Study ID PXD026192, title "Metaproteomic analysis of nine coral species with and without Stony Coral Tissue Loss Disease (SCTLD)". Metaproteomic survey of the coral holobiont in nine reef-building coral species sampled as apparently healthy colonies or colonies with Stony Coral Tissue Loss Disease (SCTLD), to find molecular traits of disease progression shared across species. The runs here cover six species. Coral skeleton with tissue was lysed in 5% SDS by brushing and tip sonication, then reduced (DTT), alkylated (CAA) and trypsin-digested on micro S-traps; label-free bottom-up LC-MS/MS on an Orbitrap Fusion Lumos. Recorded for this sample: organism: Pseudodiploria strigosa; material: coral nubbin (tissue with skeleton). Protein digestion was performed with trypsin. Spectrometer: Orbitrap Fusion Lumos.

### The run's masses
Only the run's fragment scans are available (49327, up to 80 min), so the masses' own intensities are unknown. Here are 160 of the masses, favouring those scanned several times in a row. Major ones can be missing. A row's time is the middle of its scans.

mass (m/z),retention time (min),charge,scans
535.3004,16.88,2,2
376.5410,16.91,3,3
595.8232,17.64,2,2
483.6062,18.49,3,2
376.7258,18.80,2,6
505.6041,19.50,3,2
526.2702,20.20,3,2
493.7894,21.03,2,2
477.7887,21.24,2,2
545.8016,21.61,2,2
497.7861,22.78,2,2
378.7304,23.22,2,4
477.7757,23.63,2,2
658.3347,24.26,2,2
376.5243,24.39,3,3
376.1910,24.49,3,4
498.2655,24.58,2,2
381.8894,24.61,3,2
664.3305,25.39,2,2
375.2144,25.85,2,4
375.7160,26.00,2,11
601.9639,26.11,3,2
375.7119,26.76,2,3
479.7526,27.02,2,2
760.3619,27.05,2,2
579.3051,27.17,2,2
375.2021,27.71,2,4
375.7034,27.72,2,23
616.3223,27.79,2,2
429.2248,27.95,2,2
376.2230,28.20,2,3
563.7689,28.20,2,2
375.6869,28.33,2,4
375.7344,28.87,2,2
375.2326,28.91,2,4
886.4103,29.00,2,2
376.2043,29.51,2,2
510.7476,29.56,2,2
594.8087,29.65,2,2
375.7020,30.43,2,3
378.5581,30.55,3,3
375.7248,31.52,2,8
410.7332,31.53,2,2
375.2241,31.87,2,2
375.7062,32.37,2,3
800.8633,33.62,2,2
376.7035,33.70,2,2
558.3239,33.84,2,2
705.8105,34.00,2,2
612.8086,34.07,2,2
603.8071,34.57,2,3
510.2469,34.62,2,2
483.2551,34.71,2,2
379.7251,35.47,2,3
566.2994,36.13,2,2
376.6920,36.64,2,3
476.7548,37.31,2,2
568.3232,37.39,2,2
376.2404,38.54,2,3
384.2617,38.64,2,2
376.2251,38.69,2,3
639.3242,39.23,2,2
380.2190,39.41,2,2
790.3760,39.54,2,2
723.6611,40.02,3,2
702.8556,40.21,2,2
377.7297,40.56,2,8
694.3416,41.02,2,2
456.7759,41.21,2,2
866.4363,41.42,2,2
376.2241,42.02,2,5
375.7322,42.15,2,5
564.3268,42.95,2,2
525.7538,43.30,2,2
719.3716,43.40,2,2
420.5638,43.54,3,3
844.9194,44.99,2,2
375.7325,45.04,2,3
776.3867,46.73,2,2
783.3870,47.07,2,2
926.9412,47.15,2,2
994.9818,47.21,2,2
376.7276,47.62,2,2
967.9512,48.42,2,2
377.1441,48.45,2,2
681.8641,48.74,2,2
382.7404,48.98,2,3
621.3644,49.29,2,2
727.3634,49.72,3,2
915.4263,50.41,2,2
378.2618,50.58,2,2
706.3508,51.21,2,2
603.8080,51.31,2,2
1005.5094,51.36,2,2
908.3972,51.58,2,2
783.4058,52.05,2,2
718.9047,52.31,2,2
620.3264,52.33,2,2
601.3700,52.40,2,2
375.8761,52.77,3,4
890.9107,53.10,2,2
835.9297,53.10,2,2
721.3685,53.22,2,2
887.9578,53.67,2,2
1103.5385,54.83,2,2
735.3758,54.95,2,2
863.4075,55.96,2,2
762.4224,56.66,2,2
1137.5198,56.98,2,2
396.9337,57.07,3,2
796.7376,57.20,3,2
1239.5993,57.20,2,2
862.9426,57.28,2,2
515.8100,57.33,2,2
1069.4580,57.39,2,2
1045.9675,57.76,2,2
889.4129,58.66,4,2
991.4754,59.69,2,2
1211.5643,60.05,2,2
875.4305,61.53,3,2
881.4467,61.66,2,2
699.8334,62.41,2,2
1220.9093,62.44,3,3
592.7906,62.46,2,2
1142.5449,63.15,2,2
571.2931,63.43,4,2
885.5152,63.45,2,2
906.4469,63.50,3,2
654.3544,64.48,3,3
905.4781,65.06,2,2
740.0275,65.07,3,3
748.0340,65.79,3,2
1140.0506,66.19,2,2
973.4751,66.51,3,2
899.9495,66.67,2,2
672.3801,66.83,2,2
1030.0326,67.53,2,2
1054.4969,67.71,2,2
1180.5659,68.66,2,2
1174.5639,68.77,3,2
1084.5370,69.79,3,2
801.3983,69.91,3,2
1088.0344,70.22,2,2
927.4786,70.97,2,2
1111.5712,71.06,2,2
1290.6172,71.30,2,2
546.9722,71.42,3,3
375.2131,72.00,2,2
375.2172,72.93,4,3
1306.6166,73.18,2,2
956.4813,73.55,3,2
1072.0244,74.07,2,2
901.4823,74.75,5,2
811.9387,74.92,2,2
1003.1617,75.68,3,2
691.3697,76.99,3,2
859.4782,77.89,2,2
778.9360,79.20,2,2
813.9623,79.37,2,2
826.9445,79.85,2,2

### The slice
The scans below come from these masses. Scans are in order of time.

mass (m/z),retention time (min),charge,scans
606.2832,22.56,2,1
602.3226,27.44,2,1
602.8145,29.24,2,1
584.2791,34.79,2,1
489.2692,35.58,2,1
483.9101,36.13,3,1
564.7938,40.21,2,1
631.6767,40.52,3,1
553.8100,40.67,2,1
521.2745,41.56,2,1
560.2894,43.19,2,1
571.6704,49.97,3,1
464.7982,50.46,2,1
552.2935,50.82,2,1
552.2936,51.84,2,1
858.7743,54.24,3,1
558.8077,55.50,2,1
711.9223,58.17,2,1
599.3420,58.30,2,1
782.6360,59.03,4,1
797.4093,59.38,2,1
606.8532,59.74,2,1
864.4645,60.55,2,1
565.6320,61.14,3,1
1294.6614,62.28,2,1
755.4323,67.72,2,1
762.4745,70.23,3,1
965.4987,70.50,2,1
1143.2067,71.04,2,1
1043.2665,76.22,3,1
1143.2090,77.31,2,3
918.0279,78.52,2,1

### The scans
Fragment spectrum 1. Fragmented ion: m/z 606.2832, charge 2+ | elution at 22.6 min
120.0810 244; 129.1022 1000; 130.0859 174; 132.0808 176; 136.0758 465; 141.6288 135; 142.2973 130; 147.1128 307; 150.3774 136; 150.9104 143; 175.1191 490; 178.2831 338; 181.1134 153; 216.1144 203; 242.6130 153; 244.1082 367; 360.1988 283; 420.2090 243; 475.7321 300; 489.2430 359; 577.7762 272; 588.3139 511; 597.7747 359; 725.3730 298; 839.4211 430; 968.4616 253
What each peak is: y1 = 175.1191; y3 = 360.1988; y4 = 489.2430; y5 = 588.3139; y6 = 725.3730; y7 = 839.4211; y7^2 = 420.2090; y8 = 968.4616; y9^2 = 577.7762; b2 = 244.1082; y8-H2O^2 = 475.7321; a2 = 216.1144; precursor-NH3^2 = 597.7747
Best hit: GWENHVEGQR (prob. 99%)

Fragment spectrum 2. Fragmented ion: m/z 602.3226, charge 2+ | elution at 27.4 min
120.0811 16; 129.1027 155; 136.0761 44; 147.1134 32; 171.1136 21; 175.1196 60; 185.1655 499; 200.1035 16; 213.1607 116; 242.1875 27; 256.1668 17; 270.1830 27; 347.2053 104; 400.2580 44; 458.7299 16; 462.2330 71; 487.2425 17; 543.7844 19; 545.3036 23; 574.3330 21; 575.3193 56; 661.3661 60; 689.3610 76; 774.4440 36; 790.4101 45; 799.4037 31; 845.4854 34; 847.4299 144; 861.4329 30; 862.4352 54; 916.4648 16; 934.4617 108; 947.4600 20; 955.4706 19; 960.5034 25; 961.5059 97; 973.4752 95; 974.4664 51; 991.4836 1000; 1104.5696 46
What each peak is: y1 = 175.1196; y3 = 347.2053; y4 = 462.2330; y5 = 575.3193; y6 = 689.3610; y7 = 790.4101; y8 = 847.4299; y9 = 934.4617; y10 = 991.4836; y11 = 1104.5696; b2 = 213.1607; b3 = 270.1830; y9-H2O^2 = 458.7299; y10-H2O = 973.4752; y10-NH3 = 974.4664; y10-H2O^2 = 487.2425; y11-H2O^2 = 543.7844; a2 = 185.1655; a3 = 242.1875; internal-IG = 171.1136
Best hit: VIGSGTNLDTAR (prob. 99%)

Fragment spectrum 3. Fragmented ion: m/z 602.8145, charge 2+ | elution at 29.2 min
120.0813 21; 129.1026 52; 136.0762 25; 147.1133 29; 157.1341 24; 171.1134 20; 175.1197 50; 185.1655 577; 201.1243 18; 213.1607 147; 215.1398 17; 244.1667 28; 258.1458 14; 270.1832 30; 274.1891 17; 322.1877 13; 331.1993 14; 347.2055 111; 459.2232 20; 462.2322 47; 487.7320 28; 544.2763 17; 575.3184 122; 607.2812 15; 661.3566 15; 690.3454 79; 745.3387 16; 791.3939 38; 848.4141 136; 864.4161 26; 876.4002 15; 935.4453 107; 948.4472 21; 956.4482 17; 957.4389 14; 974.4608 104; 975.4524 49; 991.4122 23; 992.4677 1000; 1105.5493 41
Compared with scan 2, this peptide measures about 0.98 Da heavier. Shared peaks include that scan's b2, b3, y1, y3, y4 and y5. Shifted by that mass: that scan's y6 to 690.3454, y7 to 791.3939, y8 to 848.4141, y9 to 935.4453, y10 to 992.4677.
What each peak is: y1 = 175.1197; y3 = 347.2055; y4 = 462.2322; y5 = 575.3184; y6 = 690.3454; y7 = 791.3939; y8 = 848.4141; y9 = 935.4453; y10 = 992.4677; y11 = 1105.5493; b2 = 213.1607; b3 = 270.1832; y9-H2O^2 = 459.2232; y10-H2O = 974.4608; y10-H2O^2 = 487.7320; y11-H2O^2 = 544.2763; a2 = 185.1655; internal-IG = 171.1134; internal-IGS = 258.1458
Best hit: VIGSGTN[Deamidated]LDTAR (prob. 99%)

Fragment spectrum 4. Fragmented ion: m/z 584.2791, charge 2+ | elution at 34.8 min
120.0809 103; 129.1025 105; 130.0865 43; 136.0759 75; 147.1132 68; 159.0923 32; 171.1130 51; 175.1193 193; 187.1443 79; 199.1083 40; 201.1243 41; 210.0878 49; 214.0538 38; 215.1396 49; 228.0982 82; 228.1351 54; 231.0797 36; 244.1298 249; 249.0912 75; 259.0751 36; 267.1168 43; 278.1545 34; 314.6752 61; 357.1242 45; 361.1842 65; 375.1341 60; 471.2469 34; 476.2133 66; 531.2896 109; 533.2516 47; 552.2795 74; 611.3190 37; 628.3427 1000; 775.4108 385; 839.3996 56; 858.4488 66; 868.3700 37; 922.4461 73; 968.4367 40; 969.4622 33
What each peak is: y1 = 175.1193; y3 = 361.1842; y5 = 531.2896; y6 = 628.3427; y6^2 = 314.6752; y7 = 775.4108; y8 = 922.4461; y6-NH3 = 611.3190; y8-CH4SO = 858.4488; b3-H2O = 228.0982; b4-H2O = 375.1341; b5-CH4SO = 476.2133; precursor-CH4SO^2 = 552.2795; internal-GI = 171.1130; internal-TM[Oxidation]-H2O = 231.0797; internal-TM[Oxidation] = 249.0912; imm. F = 120.0809
Best hit: GSTM[Oxidation]FPGIADR (prob. 99%)

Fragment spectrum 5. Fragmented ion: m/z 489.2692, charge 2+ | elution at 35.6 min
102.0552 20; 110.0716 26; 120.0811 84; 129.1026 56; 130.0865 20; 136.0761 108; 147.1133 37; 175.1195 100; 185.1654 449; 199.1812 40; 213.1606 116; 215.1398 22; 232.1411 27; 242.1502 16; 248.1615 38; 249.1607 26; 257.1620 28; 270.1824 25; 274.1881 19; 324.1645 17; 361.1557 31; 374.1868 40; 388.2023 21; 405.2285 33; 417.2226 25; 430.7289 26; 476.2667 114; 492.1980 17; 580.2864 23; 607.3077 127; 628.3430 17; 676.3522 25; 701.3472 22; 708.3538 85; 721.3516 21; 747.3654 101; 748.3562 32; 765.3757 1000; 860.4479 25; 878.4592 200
What each peak is: y1 = 175.1195; y2 = 274.1881; y3 = 405.2285; y4 = 476.2667; y5 = 607.3077; y6 = 708.3538; y7 = 765.3757; y8 = 878.4592; b2 = 213.1606; b3 = 270.1824; y2-NH3 = 257.1620; y3-NH3 = 388.2023; y7-H2O = 747.3654; y7-NH3 = 748.3562; y7-H2O^2 = 374.1868; y8-H2O = 860.4479; y8-H2O^2 = 430.7289; a2 = 185.1654; internal-GTMA = 361.1557
Best hit: VIGTMAMVR (prob. 99%)

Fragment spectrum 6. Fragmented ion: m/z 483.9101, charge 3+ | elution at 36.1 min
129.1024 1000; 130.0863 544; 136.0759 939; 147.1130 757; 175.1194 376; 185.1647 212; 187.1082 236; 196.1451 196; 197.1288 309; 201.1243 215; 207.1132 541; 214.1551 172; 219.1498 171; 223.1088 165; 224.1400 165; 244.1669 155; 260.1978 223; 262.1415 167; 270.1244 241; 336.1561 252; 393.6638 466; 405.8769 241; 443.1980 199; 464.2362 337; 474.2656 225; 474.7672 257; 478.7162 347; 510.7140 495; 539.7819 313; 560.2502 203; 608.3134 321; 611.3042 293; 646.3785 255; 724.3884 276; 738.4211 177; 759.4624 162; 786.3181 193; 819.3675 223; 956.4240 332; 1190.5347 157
What each peak is: y1 = 147.1130; y2 = 260.1978; b12 = 1190.5347; y1-H2O = 129.1024; y1-NH3 = 130.0863
Best hit: TAM[Oxidation]DVATGQEVAIK (prob. 30%); anything else (prob. 70%)

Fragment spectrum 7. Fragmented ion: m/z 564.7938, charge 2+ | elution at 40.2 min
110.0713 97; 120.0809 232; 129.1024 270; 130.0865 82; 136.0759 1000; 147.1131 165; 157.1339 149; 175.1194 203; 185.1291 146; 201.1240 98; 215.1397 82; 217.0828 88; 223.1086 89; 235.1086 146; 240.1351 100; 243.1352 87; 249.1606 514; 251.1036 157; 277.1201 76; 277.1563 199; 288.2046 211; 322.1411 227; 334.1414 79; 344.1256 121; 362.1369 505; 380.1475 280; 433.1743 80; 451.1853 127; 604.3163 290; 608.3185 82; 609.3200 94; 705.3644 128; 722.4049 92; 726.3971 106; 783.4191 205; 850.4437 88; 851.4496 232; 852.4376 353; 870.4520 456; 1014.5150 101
What each peak is: y1 = 175.1194; y6 = 726.3971; y7 = 783.4191; y8 = 870.4520; y8-H2O = 852.4376; b3-H2O = 240.1351; imm. F = 120.0809; imm. Y = 136.0759
Best hit: GTVSGYFLAGR as its M+1 isotope (prob. 65%); anything else (prob. 35%)

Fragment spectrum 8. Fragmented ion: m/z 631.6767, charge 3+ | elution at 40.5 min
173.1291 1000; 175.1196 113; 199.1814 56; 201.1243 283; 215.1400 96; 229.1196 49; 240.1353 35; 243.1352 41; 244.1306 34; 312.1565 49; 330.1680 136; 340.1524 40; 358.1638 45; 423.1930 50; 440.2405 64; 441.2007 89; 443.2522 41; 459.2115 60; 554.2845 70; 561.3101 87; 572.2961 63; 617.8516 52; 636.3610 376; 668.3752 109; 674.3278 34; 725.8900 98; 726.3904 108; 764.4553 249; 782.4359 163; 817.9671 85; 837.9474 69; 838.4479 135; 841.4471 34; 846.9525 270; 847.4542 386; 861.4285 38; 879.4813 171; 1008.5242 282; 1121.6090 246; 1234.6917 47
What each peak is: y1 = 175.1196; y3 = 440.2405; y8 = 1008.5242; y9 = 1121.6090; y9^2 = 561.3101; y10 = 1234.6917; y10^2 = 617.8516; y11^2 = 668.3752; y12^2 = 725.8900; y13^2 = 782.4359; y14^2 = 846.9525; b2 = 201.1243; b3 = 330.1680; b4 = 443.2522; y14-H2O^2 = 837.9474; y14-NH3^2 = 838.4479; b3-H2O = 312.1565; a2 = 173.1291; internal-TL = 215.1400; internal-VE = 229.1196; internal-EL = 243.1352; internal-DK = 244.1306; internal-ELD-H2O = 340.1524; internal-ELD = 358.1638; internal-ELDT = 459.2115; y12^2 isotope = 726.3904; y14^2 isotope = 847.4542
Best hit: TVELDTLLDDKPIQHR (prob. 99%)

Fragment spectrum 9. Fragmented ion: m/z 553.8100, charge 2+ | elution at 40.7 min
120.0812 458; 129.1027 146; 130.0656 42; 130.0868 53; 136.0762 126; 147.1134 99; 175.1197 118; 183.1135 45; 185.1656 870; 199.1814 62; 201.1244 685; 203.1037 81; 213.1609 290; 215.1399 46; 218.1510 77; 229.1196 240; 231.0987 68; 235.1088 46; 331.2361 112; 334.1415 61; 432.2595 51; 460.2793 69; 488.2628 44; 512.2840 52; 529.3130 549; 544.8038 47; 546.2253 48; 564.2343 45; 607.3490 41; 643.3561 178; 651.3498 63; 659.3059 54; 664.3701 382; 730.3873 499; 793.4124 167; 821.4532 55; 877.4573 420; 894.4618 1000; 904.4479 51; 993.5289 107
What each peak is: y1 = 147.1134; y2 = 218.1510; y3 = 331.2361; y4 = 460.2793; y5 = 607.3490; y6 = 664.3701; y7 = 793.4124; y8 = 894.4618; y9 = 993.5289; b2 = 213.1609; y1-H2O = 129.1027; y1-NH3 = 130.0868; y2-NH3 = 201.1244; y9-H2O^2 = 488.2628; a2 = 185.1656; precursor-H2O^2 = 544.8038; internal-TE-CO = 203.1037; internal-TE = 231.0987; internal-EGF = 334.1415; imm. F = 120.0812
Best hit: IVTEGFELAK (prob. 99%)

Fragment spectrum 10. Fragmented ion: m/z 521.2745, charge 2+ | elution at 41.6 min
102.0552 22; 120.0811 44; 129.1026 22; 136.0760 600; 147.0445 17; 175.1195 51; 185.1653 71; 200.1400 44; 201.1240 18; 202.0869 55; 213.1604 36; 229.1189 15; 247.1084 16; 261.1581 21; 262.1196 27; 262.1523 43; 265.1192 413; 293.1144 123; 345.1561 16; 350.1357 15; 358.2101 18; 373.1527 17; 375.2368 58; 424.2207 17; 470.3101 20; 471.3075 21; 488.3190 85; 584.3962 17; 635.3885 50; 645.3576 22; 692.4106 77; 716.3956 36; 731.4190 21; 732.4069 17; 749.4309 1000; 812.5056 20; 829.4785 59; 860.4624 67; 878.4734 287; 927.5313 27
What each peak is: y1 = 175.1195; y2 = 262.1523; y3 = 375.2368; y4 = 488.3190; y5 = 635.3885; y6 = 692.4106; y7 = 749.4309; y8 = 878.4734; b2 = 293.1144; b3 = 350.1357; y3-NH3 = 358.2101; y4-H2O = 470.3101; y7-H2O = 731.4190; y7-NH3 = 732.4069; y8-H2O = 860.4624; a2 = 265.1192; internal-IS = 201.1240; internal-FL = 261.1581; internal-GGF = 262.1196; imm. F = 120.0811; imm. Y = 136.0760
Best hit: YQ[Deamidated]GGFLISR (prob. 99%)

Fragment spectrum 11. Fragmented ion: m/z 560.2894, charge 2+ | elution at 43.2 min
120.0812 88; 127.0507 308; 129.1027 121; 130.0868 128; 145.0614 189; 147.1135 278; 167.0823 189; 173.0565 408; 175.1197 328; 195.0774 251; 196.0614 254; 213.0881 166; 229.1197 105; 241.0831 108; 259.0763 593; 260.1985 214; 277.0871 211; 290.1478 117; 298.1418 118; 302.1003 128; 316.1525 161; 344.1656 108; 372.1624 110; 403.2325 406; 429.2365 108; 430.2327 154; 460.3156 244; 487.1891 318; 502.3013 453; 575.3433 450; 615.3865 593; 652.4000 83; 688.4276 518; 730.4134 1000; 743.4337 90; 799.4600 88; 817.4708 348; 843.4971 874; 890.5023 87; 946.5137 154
What each peak is: y1 = 175.1197; y2 = 290.1478; y3 = 403.2325; y4 = 502.3013; y5 = 615.3865; y6 = 730.4134; y7 = 843.4971; b2 = 277.0871; b2-CH4SO = 213.0881; b2-H2O = 259.0763; b3-H2O = 372.1624; b4-H2O = 487.1891; internal-ID = 229.1197
Best hit: EM[Oxidation]IDIVLDR (prob. 99%)

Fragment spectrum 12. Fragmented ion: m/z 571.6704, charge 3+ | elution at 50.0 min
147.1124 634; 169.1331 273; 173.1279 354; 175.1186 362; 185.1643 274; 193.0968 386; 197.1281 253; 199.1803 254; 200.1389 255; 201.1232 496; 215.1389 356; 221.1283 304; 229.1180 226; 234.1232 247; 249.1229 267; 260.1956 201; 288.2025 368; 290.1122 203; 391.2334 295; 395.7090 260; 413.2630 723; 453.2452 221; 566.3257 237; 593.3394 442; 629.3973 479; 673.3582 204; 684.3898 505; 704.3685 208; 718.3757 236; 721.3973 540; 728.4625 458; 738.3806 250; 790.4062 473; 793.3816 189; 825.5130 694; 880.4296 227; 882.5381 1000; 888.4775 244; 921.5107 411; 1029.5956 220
What each peak is: y1 = 147.1124; y2 = 260.1956; y5 = 629.3973; y6 = 728.4625; y7 = 825.5130; y7^2 = 413.2630; y8 = 882.5381; y9 = 1029.5956; b6 = 684.3898; b8 = 888.4775; internal-PVQQ = 453.2452; internal-PVQQI = 566.3257
Best hit: IAKEEIFGPVQQILK (prob. 99%)

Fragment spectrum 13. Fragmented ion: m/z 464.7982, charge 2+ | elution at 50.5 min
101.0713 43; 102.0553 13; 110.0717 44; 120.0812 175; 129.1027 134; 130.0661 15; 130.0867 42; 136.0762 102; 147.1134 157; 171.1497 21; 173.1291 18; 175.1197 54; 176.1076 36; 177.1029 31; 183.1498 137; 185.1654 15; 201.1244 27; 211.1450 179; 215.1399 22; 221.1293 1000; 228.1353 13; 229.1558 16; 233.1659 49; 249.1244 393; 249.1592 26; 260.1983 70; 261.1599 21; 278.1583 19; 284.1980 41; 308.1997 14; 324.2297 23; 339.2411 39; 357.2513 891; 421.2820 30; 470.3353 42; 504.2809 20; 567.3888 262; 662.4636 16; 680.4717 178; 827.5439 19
What each peak is: y1 = 147.1134; y2 = 260.1983; y3 = 357.2513; y4 = 470.3353; y5 = 567.3888; y5^2 = 284.1980; y6 = 680.4717; y7 = 827.5439; b2 = 249.1244; y1-H2O = 129.1027; y1-NH3 = 130.0867; y3-H2O = 339.2411; a2 = 221.1293; internal-IP-CO = 183.1498; internal-IP = 211.1450; internal-FI-CO = 233.1659; internal-FI = 261.1599; internal-PIP = 308.1997; internal-IPI = 324.2297; internal-IPIP = 421.2820; imm. F = 120.0812
Best hit: TFIPIPLK (prob. 35%); TFIPILPK (prob. 35%); anything else (prob. 30%)
The peaks leave doubt about the order of one residue pair.

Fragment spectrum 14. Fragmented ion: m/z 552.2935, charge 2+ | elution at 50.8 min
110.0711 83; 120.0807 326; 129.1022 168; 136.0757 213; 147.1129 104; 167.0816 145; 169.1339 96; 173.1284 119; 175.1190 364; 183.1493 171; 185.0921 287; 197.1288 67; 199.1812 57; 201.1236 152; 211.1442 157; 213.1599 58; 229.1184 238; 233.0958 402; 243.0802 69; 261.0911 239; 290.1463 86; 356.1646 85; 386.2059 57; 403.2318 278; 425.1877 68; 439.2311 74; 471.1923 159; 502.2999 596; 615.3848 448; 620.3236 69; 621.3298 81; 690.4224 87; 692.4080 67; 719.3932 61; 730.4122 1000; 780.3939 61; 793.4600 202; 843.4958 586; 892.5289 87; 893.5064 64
Against scan 11, this peptide measures about 15.99 Da lighter. The peaks in common include scan 11's y1, y2, y3, y4, y5, y6 and y7. Moved by the same mass: scan 11's b2 to 261.0911.
What each peak is: y1 = 175.1190; y2 = 290.1463; y3 = 403.2318; y4 = 502.2999; y5 = 615.3848; y6 = 730.4122; y7 = 843.4958; b2 = 261.0911; y3-NH3 = 386.2059; b2-H2O = 243.0802; b3-H2O = 356.1646; b4-H2O = 471.1923; a2 = 233.0958; internal-ID-CO = 201.1236; internal-IV = 213.1599; internal-ID = 229.1184
Best hit: EMIDIVLDR (prob. 99%)

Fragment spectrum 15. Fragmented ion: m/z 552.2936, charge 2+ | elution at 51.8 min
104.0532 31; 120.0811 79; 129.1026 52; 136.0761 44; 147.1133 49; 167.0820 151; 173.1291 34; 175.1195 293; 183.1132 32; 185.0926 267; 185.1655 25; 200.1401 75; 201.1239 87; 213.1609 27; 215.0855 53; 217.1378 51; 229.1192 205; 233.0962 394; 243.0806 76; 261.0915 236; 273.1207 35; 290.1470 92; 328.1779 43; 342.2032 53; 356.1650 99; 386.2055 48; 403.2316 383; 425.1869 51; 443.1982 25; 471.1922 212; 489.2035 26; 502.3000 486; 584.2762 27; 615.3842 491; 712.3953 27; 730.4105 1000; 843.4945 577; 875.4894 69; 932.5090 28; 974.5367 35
Same precursor as scan 14. Recurring here: scan 14's b2, y1, y2, y3, y4, y5, y6 and y7.
What each peak is: y1 = 175.1195; y2 = 290.1470; y3 = 403.2316; y4 = 502.3000; y5 = 615.3842; y6 = 730.4105; y7 = 843.4945; y8 = 974.5367; b2 = 261.0915; b4 = 489.2035; y2-NH3 = 273.1207; y3-NH3 = 386.2055; y6-H2O = 712.3953; b2-H2O = 243.0806; b3-H2O = 356.1650; b4-H2O = 471.1922; b5-H2O = 584.2762; a2 = 233.0962; internal-IV-CO = 185.1655; internal-ID-CO = 201.1239; internal-IV = 213.1609; internal-ID = 229.1192; internal-IDI = 342.2032; imm. M = 104.0532
Best hit: EMIDIVLDR (prob. 99%)

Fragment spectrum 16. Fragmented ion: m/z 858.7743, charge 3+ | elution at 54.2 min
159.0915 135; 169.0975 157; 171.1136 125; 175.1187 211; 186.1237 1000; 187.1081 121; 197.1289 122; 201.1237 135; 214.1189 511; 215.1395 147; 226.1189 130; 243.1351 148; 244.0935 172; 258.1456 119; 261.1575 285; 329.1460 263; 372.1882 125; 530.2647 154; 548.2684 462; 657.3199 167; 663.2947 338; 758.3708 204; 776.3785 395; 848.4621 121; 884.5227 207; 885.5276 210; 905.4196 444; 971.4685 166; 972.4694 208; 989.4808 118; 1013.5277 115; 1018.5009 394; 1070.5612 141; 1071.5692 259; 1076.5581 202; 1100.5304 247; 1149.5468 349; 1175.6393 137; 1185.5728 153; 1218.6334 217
What each peak is: y2 = 261.1575; y5 = 548.2684; y6 = 663.2947; y7 = 776.3785; y8 = 905.4196; y9 = 1018.5009; y10 = 1149.5468; b2 = 171.1136; b3 = 258.1456; y3-H2O = 372.1882; y5-H2O = 530.2647; y7-H2O = 758.3708
Best hit: GISVVEQEKLDNLMLELDGTENK (prob. 90%)

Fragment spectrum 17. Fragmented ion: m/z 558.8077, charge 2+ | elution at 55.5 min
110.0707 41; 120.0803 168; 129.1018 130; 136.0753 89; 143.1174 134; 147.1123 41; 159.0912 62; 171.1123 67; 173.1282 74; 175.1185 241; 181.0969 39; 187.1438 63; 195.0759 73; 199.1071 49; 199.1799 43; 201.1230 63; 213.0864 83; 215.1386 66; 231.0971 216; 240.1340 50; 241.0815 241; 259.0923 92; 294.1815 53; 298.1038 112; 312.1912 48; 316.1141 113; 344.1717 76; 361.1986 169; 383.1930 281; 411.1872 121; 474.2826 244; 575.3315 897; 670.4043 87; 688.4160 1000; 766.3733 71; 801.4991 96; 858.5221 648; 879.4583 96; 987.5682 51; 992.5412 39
What each peak is: y1 = 175.1185; y2 = 361.1986; y3 = 474.2826; y4 = 575.3315; y5 = 688.4160; y6 = 801.4991; y7 = 858.5221; y8 = 987.5682; b2 = 259.0923; b3 = 316.1141; y2-NH3 = 344.1717; y5-H2O = 670.4043; b2-H2O = 241.0815; b3-H2O = 298.1038; b4-H2O = 411.1872; a2 = 231.0971; internal-GL-CO = 143.1174; internal-GL = 171.1123; internal-LT-CO = 187.1438; internal-LT = 215.1386; imm. W = 159.0912
Best hit: EEGLLTLWR (prob. 99%)

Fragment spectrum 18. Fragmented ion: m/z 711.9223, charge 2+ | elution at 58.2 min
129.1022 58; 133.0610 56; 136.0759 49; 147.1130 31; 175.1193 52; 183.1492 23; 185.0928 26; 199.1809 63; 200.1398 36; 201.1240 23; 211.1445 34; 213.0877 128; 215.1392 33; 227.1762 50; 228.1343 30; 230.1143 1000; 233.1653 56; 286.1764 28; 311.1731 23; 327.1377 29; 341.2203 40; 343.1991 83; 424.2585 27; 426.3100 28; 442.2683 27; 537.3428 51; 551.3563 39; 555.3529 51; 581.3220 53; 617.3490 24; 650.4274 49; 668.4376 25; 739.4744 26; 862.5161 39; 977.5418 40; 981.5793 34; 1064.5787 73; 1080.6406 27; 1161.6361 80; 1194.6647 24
What each peak is: y1 = 133.0610; y2 = 230.1143; y3 = 343.1991; y4 = 442.2683; b2 = 227.1762; b4 = 341.2203; b6 = 555.3529; b7 = 668.4376; b8 = 739.4744; b11 = 981.5793; b12 = 1080.6406; y2-NH3 = 213.0877; y4-H2O = 424.2585; b6-H2O = 537.3428; b7-H2O = 650.4274; a2 = 199.1809; internal-LP-CO = 183.1492; internal-LP = 211.1445; internal-IT = 215.1392; internal-LGG = 228.1343; internal-TIA = 286.1764
Best hit: LLGGITIAQGGVLPN (prob. 99%)

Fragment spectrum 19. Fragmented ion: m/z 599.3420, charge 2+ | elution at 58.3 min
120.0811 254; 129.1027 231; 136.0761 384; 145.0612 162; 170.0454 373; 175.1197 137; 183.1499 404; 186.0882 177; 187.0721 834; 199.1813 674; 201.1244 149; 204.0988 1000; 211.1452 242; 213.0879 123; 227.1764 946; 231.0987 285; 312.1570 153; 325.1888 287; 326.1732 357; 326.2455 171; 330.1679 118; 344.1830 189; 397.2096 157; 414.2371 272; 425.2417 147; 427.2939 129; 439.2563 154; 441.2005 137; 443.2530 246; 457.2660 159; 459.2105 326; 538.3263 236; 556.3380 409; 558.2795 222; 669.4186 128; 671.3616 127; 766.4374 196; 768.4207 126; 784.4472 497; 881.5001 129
What each peak is: y2 = 204.0988; y4 = 414.2371; b3 = 326.2455; b4 = 427.2939; b5 = 556.3380; b6 = 669.4186; b7 = 784.4472; b8 = 881.5001; y2-H2O = 186.0882; y2-NH3 = 187.0721; y4-NH3 = 397.2096; b5-H2O = 538.3263; b7-H2O = 766.4374; internal-PIN = 325.1888; internal-IDP = 326.1732; internal-ITE = 344.1830; internal-IDPI = 439.2563; internal-IITE = 457.2660; internal-TEID = 459.2105
Best hit: VIITEIDPINA (prob. 99%)

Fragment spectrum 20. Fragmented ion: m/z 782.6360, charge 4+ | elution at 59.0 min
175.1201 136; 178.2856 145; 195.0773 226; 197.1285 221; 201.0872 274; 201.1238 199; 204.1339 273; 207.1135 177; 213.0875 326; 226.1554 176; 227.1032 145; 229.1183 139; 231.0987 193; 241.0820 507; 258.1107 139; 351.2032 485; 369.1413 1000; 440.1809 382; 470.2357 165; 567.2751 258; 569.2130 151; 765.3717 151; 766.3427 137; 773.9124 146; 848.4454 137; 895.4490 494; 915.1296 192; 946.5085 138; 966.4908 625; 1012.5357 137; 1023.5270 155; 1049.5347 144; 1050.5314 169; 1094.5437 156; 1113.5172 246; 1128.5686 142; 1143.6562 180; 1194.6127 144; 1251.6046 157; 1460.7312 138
What each peak is: -
Best hit: unassigned

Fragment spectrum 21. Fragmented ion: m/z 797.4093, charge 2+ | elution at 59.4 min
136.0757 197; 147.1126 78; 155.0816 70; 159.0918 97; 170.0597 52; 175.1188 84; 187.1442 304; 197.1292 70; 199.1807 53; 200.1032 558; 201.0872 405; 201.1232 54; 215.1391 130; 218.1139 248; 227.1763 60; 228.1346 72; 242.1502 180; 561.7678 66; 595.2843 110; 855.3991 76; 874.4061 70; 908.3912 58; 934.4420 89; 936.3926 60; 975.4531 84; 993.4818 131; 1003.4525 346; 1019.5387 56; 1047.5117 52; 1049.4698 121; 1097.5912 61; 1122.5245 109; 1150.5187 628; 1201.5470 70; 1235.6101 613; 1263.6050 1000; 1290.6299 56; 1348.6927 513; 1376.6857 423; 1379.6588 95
What each peak is: y2 = 218.1139; y11 = 1379.6588; b2 = 215.1391; b7 = 874.4061; b8 = 1003.4525; b9 = 1150.5187; b10 = 1263.6050; b11 = 1376.6857; y2-H2O = 200.1032; y2-NH3 = 201.0872; b2-H2O = 197.1292; a2 = 187.1442; a8 = 975.4531; a9 = 1122.5245; a10 = 1235.6101; a11 = 1348.6927; internal-LI-CO = 199.1807; internal-LI = 227.1763; internal-IQ = 242.1502; imm. W = 159.0918
Best hit: TLDSWRDEFLIQA (prob. 90%)

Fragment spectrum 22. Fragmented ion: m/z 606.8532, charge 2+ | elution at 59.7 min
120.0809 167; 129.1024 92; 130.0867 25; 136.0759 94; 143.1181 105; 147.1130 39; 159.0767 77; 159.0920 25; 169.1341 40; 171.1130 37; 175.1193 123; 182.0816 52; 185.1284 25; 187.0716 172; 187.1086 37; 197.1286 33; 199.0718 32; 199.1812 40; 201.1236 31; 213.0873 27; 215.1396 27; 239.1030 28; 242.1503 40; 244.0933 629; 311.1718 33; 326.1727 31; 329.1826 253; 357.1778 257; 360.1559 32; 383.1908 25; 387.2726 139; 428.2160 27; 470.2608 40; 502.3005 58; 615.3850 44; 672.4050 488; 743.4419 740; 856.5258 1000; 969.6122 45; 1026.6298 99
What each peak is: y1 = 175.1193; y3 = 387.2726; y4 = 502.3005; y5 = 615.3850; y6 = 672.4050; y7 = 743.4419; y8 = 856.5258; b4 = 357.1778; b5 = 470.2608; a4 = 329.1826; internal-GL-CO = 143.1181; internal-GL = 171.1130; internal-IA = 185.1284; internal-IAG = 242.1503
Best hit: EAGVIAGLN[Deamidated]VLR (prob. 95%)

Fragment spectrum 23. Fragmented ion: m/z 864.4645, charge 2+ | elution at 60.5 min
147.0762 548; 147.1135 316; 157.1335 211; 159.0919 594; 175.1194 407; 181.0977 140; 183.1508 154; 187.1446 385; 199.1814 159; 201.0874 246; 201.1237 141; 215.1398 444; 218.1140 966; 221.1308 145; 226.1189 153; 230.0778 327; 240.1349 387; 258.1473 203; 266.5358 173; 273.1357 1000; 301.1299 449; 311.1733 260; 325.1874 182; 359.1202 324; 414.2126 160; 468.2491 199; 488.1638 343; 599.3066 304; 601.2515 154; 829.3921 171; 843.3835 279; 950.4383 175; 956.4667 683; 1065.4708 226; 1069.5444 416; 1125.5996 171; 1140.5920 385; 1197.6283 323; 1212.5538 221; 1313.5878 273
What each peak is: y1 = 147.0762; y2 = 218.1140; b2 = 230.0778; b3 = 359.1202; b4 = 488.1638; b5 = 601.2515; b7 = 843.3835; b8 = 956.4667; b9 = 1069.5444; y2-NH3 = 201.0874
Best hit: NDEELNKLLGGITIAQ (prob. 99%)

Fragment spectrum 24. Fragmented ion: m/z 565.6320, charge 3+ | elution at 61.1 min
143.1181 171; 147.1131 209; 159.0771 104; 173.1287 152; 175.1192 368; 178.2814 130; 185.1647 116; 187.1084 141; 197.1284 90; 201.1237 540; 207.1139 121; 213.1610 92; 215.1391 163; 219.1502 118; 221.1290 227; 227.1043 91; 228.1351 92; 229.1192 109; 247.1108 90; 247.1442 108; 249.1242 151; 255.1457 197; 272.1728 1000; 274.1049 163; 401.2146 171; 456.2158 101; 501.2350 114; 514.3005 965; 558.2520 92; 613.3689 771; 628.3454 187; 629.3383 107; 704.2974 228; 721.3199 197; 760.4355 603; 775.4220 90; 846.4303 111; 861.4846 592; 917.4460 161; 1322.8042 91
What each peak is: y1 = 175.1192; y2 = 272.1728; y3 = 401.2146; y4 = 514.3005; y5 = 613.3689; y6 = 760.4355; y7 = 861.4846; b2 = 159.0771; b3 = 274.1049; b5 = 501.2350; b6 = 558.2520; b7 = 721.3199; y2-NH3 = 255.1457; b7-NH3 = 704.2974; b9-H2O = 917.4460; internal-VL-CO = 185.1647; internal-IT-H2O = 197.1284; internal-VL = 213.1610; internal-IT = 215.1391; internal-FV-CO = 219.1502; internal-TF-CO = 221.1290; internal-EP = 227.1043; internal-NI = 228.1351; internal-FV = 247.1442; internal-TF = 249.1242
Best hit: TGDNIGYITFVLEPR (prob. 99%)

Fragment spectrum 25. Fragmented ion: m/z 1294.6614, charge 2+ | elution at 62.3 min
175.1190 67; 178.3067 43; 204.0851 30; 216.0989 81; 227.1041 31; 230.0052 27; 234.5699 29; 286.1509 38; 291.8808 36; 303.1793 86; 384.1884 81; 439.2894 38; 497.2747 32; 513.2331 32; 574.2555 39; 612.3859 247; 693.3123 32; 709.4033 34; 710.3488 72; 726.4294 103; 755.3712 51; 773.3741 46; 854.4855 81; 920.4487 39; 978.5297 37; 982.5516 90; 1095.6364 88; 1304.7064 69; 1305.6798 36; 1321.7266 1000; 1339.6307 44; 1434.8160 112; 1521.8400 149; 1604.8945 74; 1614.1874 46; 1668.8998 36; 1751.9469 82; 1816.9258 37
What each peak is: y1 = 175.1190; y2 = 303.1793; y5 = 612.3859; y6 = 726.4294; y7 = 854.4855; y8 = 982.5516; y9 = 1095.6364; y11 = 1321.7266; y12 = 1434.8160; y13 = 1521.8400; y2-NH3 = 286.1509; y6-NH3 = 709.4033; y11-NH3 = 1304.7064; internal-PE = 227.1041; internal-PELQQN = 710.3488
Best hit: SGSLSVEEFMSLPELQQNPLVQR (prob. 90%)

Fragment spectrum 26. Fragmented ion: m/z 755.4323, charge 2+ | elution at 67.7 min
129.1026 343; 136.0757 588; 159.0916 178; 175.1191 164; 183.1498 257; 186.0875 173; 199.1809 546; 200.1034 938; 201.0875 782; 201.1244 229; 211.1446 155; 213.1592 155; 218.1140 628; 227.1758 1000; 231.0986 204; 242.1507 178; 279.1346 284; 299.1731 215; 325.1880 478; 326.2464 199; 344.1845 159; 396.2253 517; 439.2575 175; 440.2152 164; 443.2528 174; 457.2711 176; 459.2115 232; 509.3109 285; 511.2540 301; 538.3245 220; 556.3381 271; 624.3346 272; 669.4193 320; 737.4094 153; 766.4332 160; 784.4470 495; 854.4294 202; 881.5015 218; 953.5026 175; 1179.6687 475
Against scan 19, the neutral mass is about 312.18 Da heavier. Shared peaks include scan 19's b3, b5, b6, b7 and b8.
What each peak is: y2 = 218.1140; b2 = 213.1592; b3 = 326.2464; b5 = 556.3381; b6 = 669.4193; b7 = 784.4470; b8 = 881.5015; b11 = 1179.6687; y2-H2O = 200.1034; y2-NH3 = 201.0875; b5-H2O = 538.3245; b7-H2O = 766.4332; internal-INA = 299.1731; internal-PIN = 325.1880; internal-ITE = 344.1845; internal-PINA = 396.2253; internal-IDPI = 439.2575; internal-DPIN = 440.2152; internal-TEID = 459.2115; internal-PINAL = 509.3109
Best hit: VIITEIDPINALQA (prob. 99%)

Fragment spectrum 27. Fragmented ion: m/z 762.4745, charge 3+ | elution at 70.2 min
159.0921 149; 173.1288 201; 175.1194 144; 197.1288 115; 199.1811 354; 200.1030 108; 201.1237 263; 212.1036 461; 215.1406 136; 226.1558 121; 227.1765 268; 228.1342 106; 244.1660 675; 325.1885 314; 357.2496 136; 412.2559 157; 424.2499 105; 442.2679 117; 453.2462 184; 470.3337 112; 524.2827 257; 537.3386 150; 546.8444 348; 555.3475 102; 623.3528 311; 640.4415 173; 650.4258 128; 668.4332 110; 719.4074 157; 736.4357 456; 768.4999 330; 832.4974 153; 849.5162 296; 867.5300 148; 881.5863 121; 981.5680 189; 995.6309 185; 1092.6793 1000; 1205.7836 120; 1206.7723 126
Against scan 18, this peptide measures about 862.57 Da heavier. Shared peaks include that scan's b2, b6, b7 and b11. Shifted by that mass: scan 18's y1 to 995.6309 (y9 here), y2 to 1092.6793 (y10 here).
What each peak is: y2 = 244.1660; y3 = 357.2496; y4 = 470.3337; y6 = 640.4415; y7 = 768.4999; y8 = 881.5863; y9 = 995.6309; y10 = 1092.6793; y10^2 = 546.8444; b2 = 227.1765; b6 = 555.3475; b7 = 668.4332; b9 = 867.5300; b11 = 981.5680; y2-H2O = 226.1558; b6-H2O = 537.3386; b7-H2O = 650.4258; b9-H2O = 849.5162; a2 = 199.1811; internal-IT-H2O = 197.1288; internal-AQ = 200.1030; internal-PN = 212.1036; internal-IT = 215.1406; internal-NI = 228.1342; internal-LPN = 325.1885; internal-IQAV = 412.2559; internal-PNIQ = 453.2462; internal-PNIQA = 524.2827; internal-PNIQAV = 623.3528
Best hit: LLGGITIAQGGVLPNIQAVLLPK (prob. 98%)

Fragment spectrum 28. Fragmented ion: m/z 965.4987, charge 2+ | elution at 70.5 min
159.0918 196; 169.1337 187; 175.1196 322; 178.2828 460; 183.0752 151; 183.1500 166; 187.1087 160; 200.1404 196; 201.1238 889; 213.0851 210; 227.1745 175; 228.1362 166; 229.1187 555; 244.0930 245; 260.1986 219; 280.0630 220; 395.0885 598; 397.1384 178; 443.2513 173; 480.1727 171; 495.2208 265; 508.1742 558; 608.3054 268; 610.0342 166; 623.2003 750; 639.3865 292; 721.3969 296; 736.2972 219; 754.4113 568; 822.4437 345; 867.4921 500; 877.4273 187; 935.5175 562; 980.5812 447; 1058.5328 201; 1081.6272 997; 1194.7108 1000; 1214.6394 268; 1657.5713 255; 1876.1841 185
What each peak is: -
Best hit: no reliable match

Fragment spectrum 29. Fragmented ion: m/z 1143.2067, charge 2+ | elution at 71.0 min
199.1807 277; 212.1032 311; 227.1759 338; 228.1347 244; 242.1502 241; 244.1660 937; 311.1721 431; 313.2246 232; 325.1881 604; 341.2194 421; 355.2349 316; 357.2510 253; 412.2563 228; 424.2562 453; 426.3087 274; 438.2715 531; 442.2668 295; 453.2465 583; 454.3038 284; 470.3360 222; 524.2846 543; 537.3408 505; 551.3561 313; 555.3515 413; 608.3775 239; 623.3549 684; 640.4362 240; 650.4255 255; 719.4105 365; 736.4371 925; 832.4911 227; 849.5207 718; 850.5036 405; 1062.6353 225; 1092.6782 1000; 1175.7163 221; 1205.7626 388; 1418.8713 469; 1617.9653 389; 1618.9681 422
The same neutral mass as scan 27, in a different charge state. The peaks in common include scan 27's b2, b6, y2, y3, y4, y6 and y10.
What each peak is: y2 = 244.1660; y3 = 357.2510; y4 = 470.3360; y6 = 640.4362; y10 = 1092.6782; y11 = 1205.7626; y14 = 1418.8713; y16 = 1617.9653; b2 = 227.1759; b4 = 341.2194; b5 = 454.3038; b6 = 555.3515; b6-H2O = 537.3408; b7-H2O = 650.4255; b9-H2O = 849.5207; b9-NH3 = 850.5036; b12-H2O = 1062.6353; b13-H2O = 1175.7163; a2 = 199.1807; a4 = 313.2246; a5 = 426.3087; internal-PN = 212.1032; internal-NI = 228.1347; internal-IQ = 242.1502; internal-LPN = 325.1881; internal-IQAV = 412.2563; internal-VLPN = 424.2562; internal-LPNI = 438.2715; internal-PNIQ = 453.2465; internal-PNIQA = 524.2846; internal-PNIQAV = 623.3549; y16 isotope = 1618.9681
Best hit: LLGGITIAQGGVLPNIQAVLLPK (prob. 99%)

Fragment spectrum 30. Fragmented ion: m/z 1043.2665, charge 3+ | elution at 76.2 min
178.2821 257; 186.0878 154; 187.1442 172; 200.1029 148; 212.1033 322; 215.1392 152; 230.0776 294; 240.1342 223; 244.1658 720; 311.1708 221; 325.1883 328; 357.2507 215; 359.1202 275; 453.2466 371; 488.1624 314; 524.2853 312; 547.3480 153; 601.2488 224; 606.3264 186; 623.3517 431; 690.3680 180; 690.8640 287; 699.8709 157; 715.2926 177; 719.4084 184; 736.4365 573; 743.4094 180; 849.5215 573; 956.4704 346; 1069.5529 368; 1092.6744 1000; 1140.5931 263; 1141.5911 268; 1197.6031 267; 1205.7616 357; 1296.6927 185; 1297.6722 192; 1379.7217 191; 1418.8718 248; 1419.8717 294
Against scan 27, this peptide measures about 842.38 Da heavier. The peaks in common include scan 27's y2, y3 and y10. Shifted by that mass: that scan's b2 to 1069.5529 (b9 here).
What each peak is: y2 = 244.1658; y3 = 357.2507; y10 = 1092.6744; y11 = 1205.7616; y14 = 1418.8718; b2 = 230.0776; b3 = 359.1202; b4 = 488.1624; b5 = 601.2488; b6 = 715.2926; b8 = 956.4704; b9 = 1069.5529; b12 = 1296.6927; b13-H2O = 1379.7217; b13-H2O^2 = 690.3680; internal-QG = 186.0878; internal-IT-CO = 187.1442; internal-AQ = 200.1029; internal-PN = 212.1033; internal-IT = 215.1392; internal-LPN = 325.1883; internal-PNIQ = 453.2466; internal-PNIQA = 524.2853; internal-PNIQAV = 623.3517; b13-H2O^2 isotope = 690.8640; y14 isotope = 1419.8717
Best hit: NDEELNKLLGGITIAQGGVLPNIQAVLLPK (prob. 90%)

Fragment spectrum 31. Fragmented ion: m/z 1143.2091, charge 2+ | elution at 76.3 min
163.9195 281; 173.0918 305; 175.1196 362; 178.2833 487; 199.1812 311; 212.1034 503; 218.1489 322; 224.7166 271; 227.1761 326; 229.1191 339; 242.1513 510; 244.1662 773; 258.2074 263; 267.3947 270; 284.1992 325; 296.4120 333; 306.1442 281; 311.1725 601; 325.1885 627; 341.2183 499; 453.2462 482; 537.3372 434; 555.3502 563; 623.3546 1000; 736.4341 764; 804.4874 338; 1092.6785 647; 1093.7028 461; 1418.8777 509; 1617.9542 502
Same neutral mass as scan 27, in a different charge state, but 6 min later. Shared peaks include that scan's b2, b6, y2 and y10.
What each peak is: y2 = 244.1662; y10 = 1092.6785; y14 = 1418.8777; b2 = 227.1761; b3 = 284.1992; b4 = 341.2183; b6 = 555.3502; b6-H2O = 537.3372; a2 = 199.1812; internal-LPN = 325.1885; internal-PNIQ = 453.2462; internal-PNIQAV = 623.3546
Best hit: LLGGITIAQGGVLPNIQAVLLPK (prob. 90%)

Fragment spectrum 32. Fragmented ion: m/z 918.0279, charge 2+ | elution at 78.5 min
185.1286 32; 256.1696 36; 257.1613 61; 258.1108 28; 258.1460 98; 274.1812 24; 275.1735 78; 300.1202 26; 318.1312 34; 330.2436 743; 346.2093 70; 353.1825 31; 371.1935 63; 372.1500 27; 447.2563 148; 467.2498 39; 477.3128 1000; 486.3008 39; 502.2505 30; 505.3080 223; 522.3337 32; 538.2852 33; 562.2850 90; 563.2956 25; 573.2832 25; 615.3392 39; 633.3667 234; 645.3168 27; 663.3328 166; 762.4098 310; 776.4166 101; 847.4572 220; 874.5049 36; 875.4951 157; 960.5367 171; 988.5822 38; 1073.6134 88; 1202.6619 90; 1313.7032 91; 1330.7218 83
What each peak is: y6 = 762.4098; y7 = 875.4951; y8 = 988.5822; b7 = 847.4572; b8 = 960.5367; b9 = 1073.6134
Best hit: PTQRHVQIIMETLLR (prob. 45%); anything else (prob. 55%)

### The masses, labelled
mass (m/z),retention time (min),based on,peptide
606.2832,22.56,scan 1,GWENHVEGQR
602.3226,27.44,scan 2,VIGSGTNLDTAR
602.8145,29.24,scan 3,VIGSGTN[Deamidated]LDTAR
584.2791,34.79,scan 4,GSTM[Oxidation]FPGIADR
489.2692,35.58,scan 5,VIGTMAMVR
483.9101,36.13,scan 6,TAM[Oxidation]DVATGQEVAIK (only a guess)
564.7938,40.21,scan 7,GTVSGYFLAGR as its M+1 isotope (uncertain)
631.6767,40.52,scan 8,TVELDTLLDDKPIQHR
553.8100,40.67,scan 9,IVTEGFELAK
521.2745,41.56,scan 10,YQ[Deamidated]GGFLISR
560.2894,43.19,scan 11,EM[Oxidation]IDIVLDR
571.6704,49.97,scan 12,IAKEEIFGPVQQILK
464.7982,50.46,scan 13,TFIPIPLK (only a guess)
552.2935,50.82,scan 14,EMIDIVLDR
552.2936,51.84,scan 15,EMIDIVLDR
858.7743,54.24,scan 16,GISVVEQEKLDNLMLELDGTENK
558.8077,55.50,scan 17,EEGLLTLWR
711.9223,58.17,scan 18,LLGGITIAQGGVLPN
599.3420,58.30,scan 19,VIITEIDPINA
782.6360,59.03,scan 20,no label
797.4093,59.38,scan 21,TLDSWRDEFLIQA
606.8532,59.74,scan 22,EAGVIAGLN[Deamidated]VLR
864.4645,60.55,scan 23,NDEELNKLLGGITIAQ
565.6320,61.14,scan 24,TGDNIGYITFVLEPR
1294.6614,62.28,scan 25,SGSLSVEEFMSLPELQQNPLVQR
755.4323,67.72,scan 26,VIITEIDPINALQA
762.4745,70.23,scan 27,LLGGITIAQGGVLPNIQAVLLPK
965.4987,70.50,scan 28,no label
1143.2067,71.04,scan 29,LLGGITIAQGGVLPNIQAVLLPK
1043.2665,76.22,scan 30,NDEELNKLLGGITIAQGGVLPNIQAVLLPK
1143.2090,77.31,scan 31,LLGGITIAQGGVLPNIQAVLLPK
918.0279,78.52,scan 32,PTQRHVQIIMETLLR (only a guess)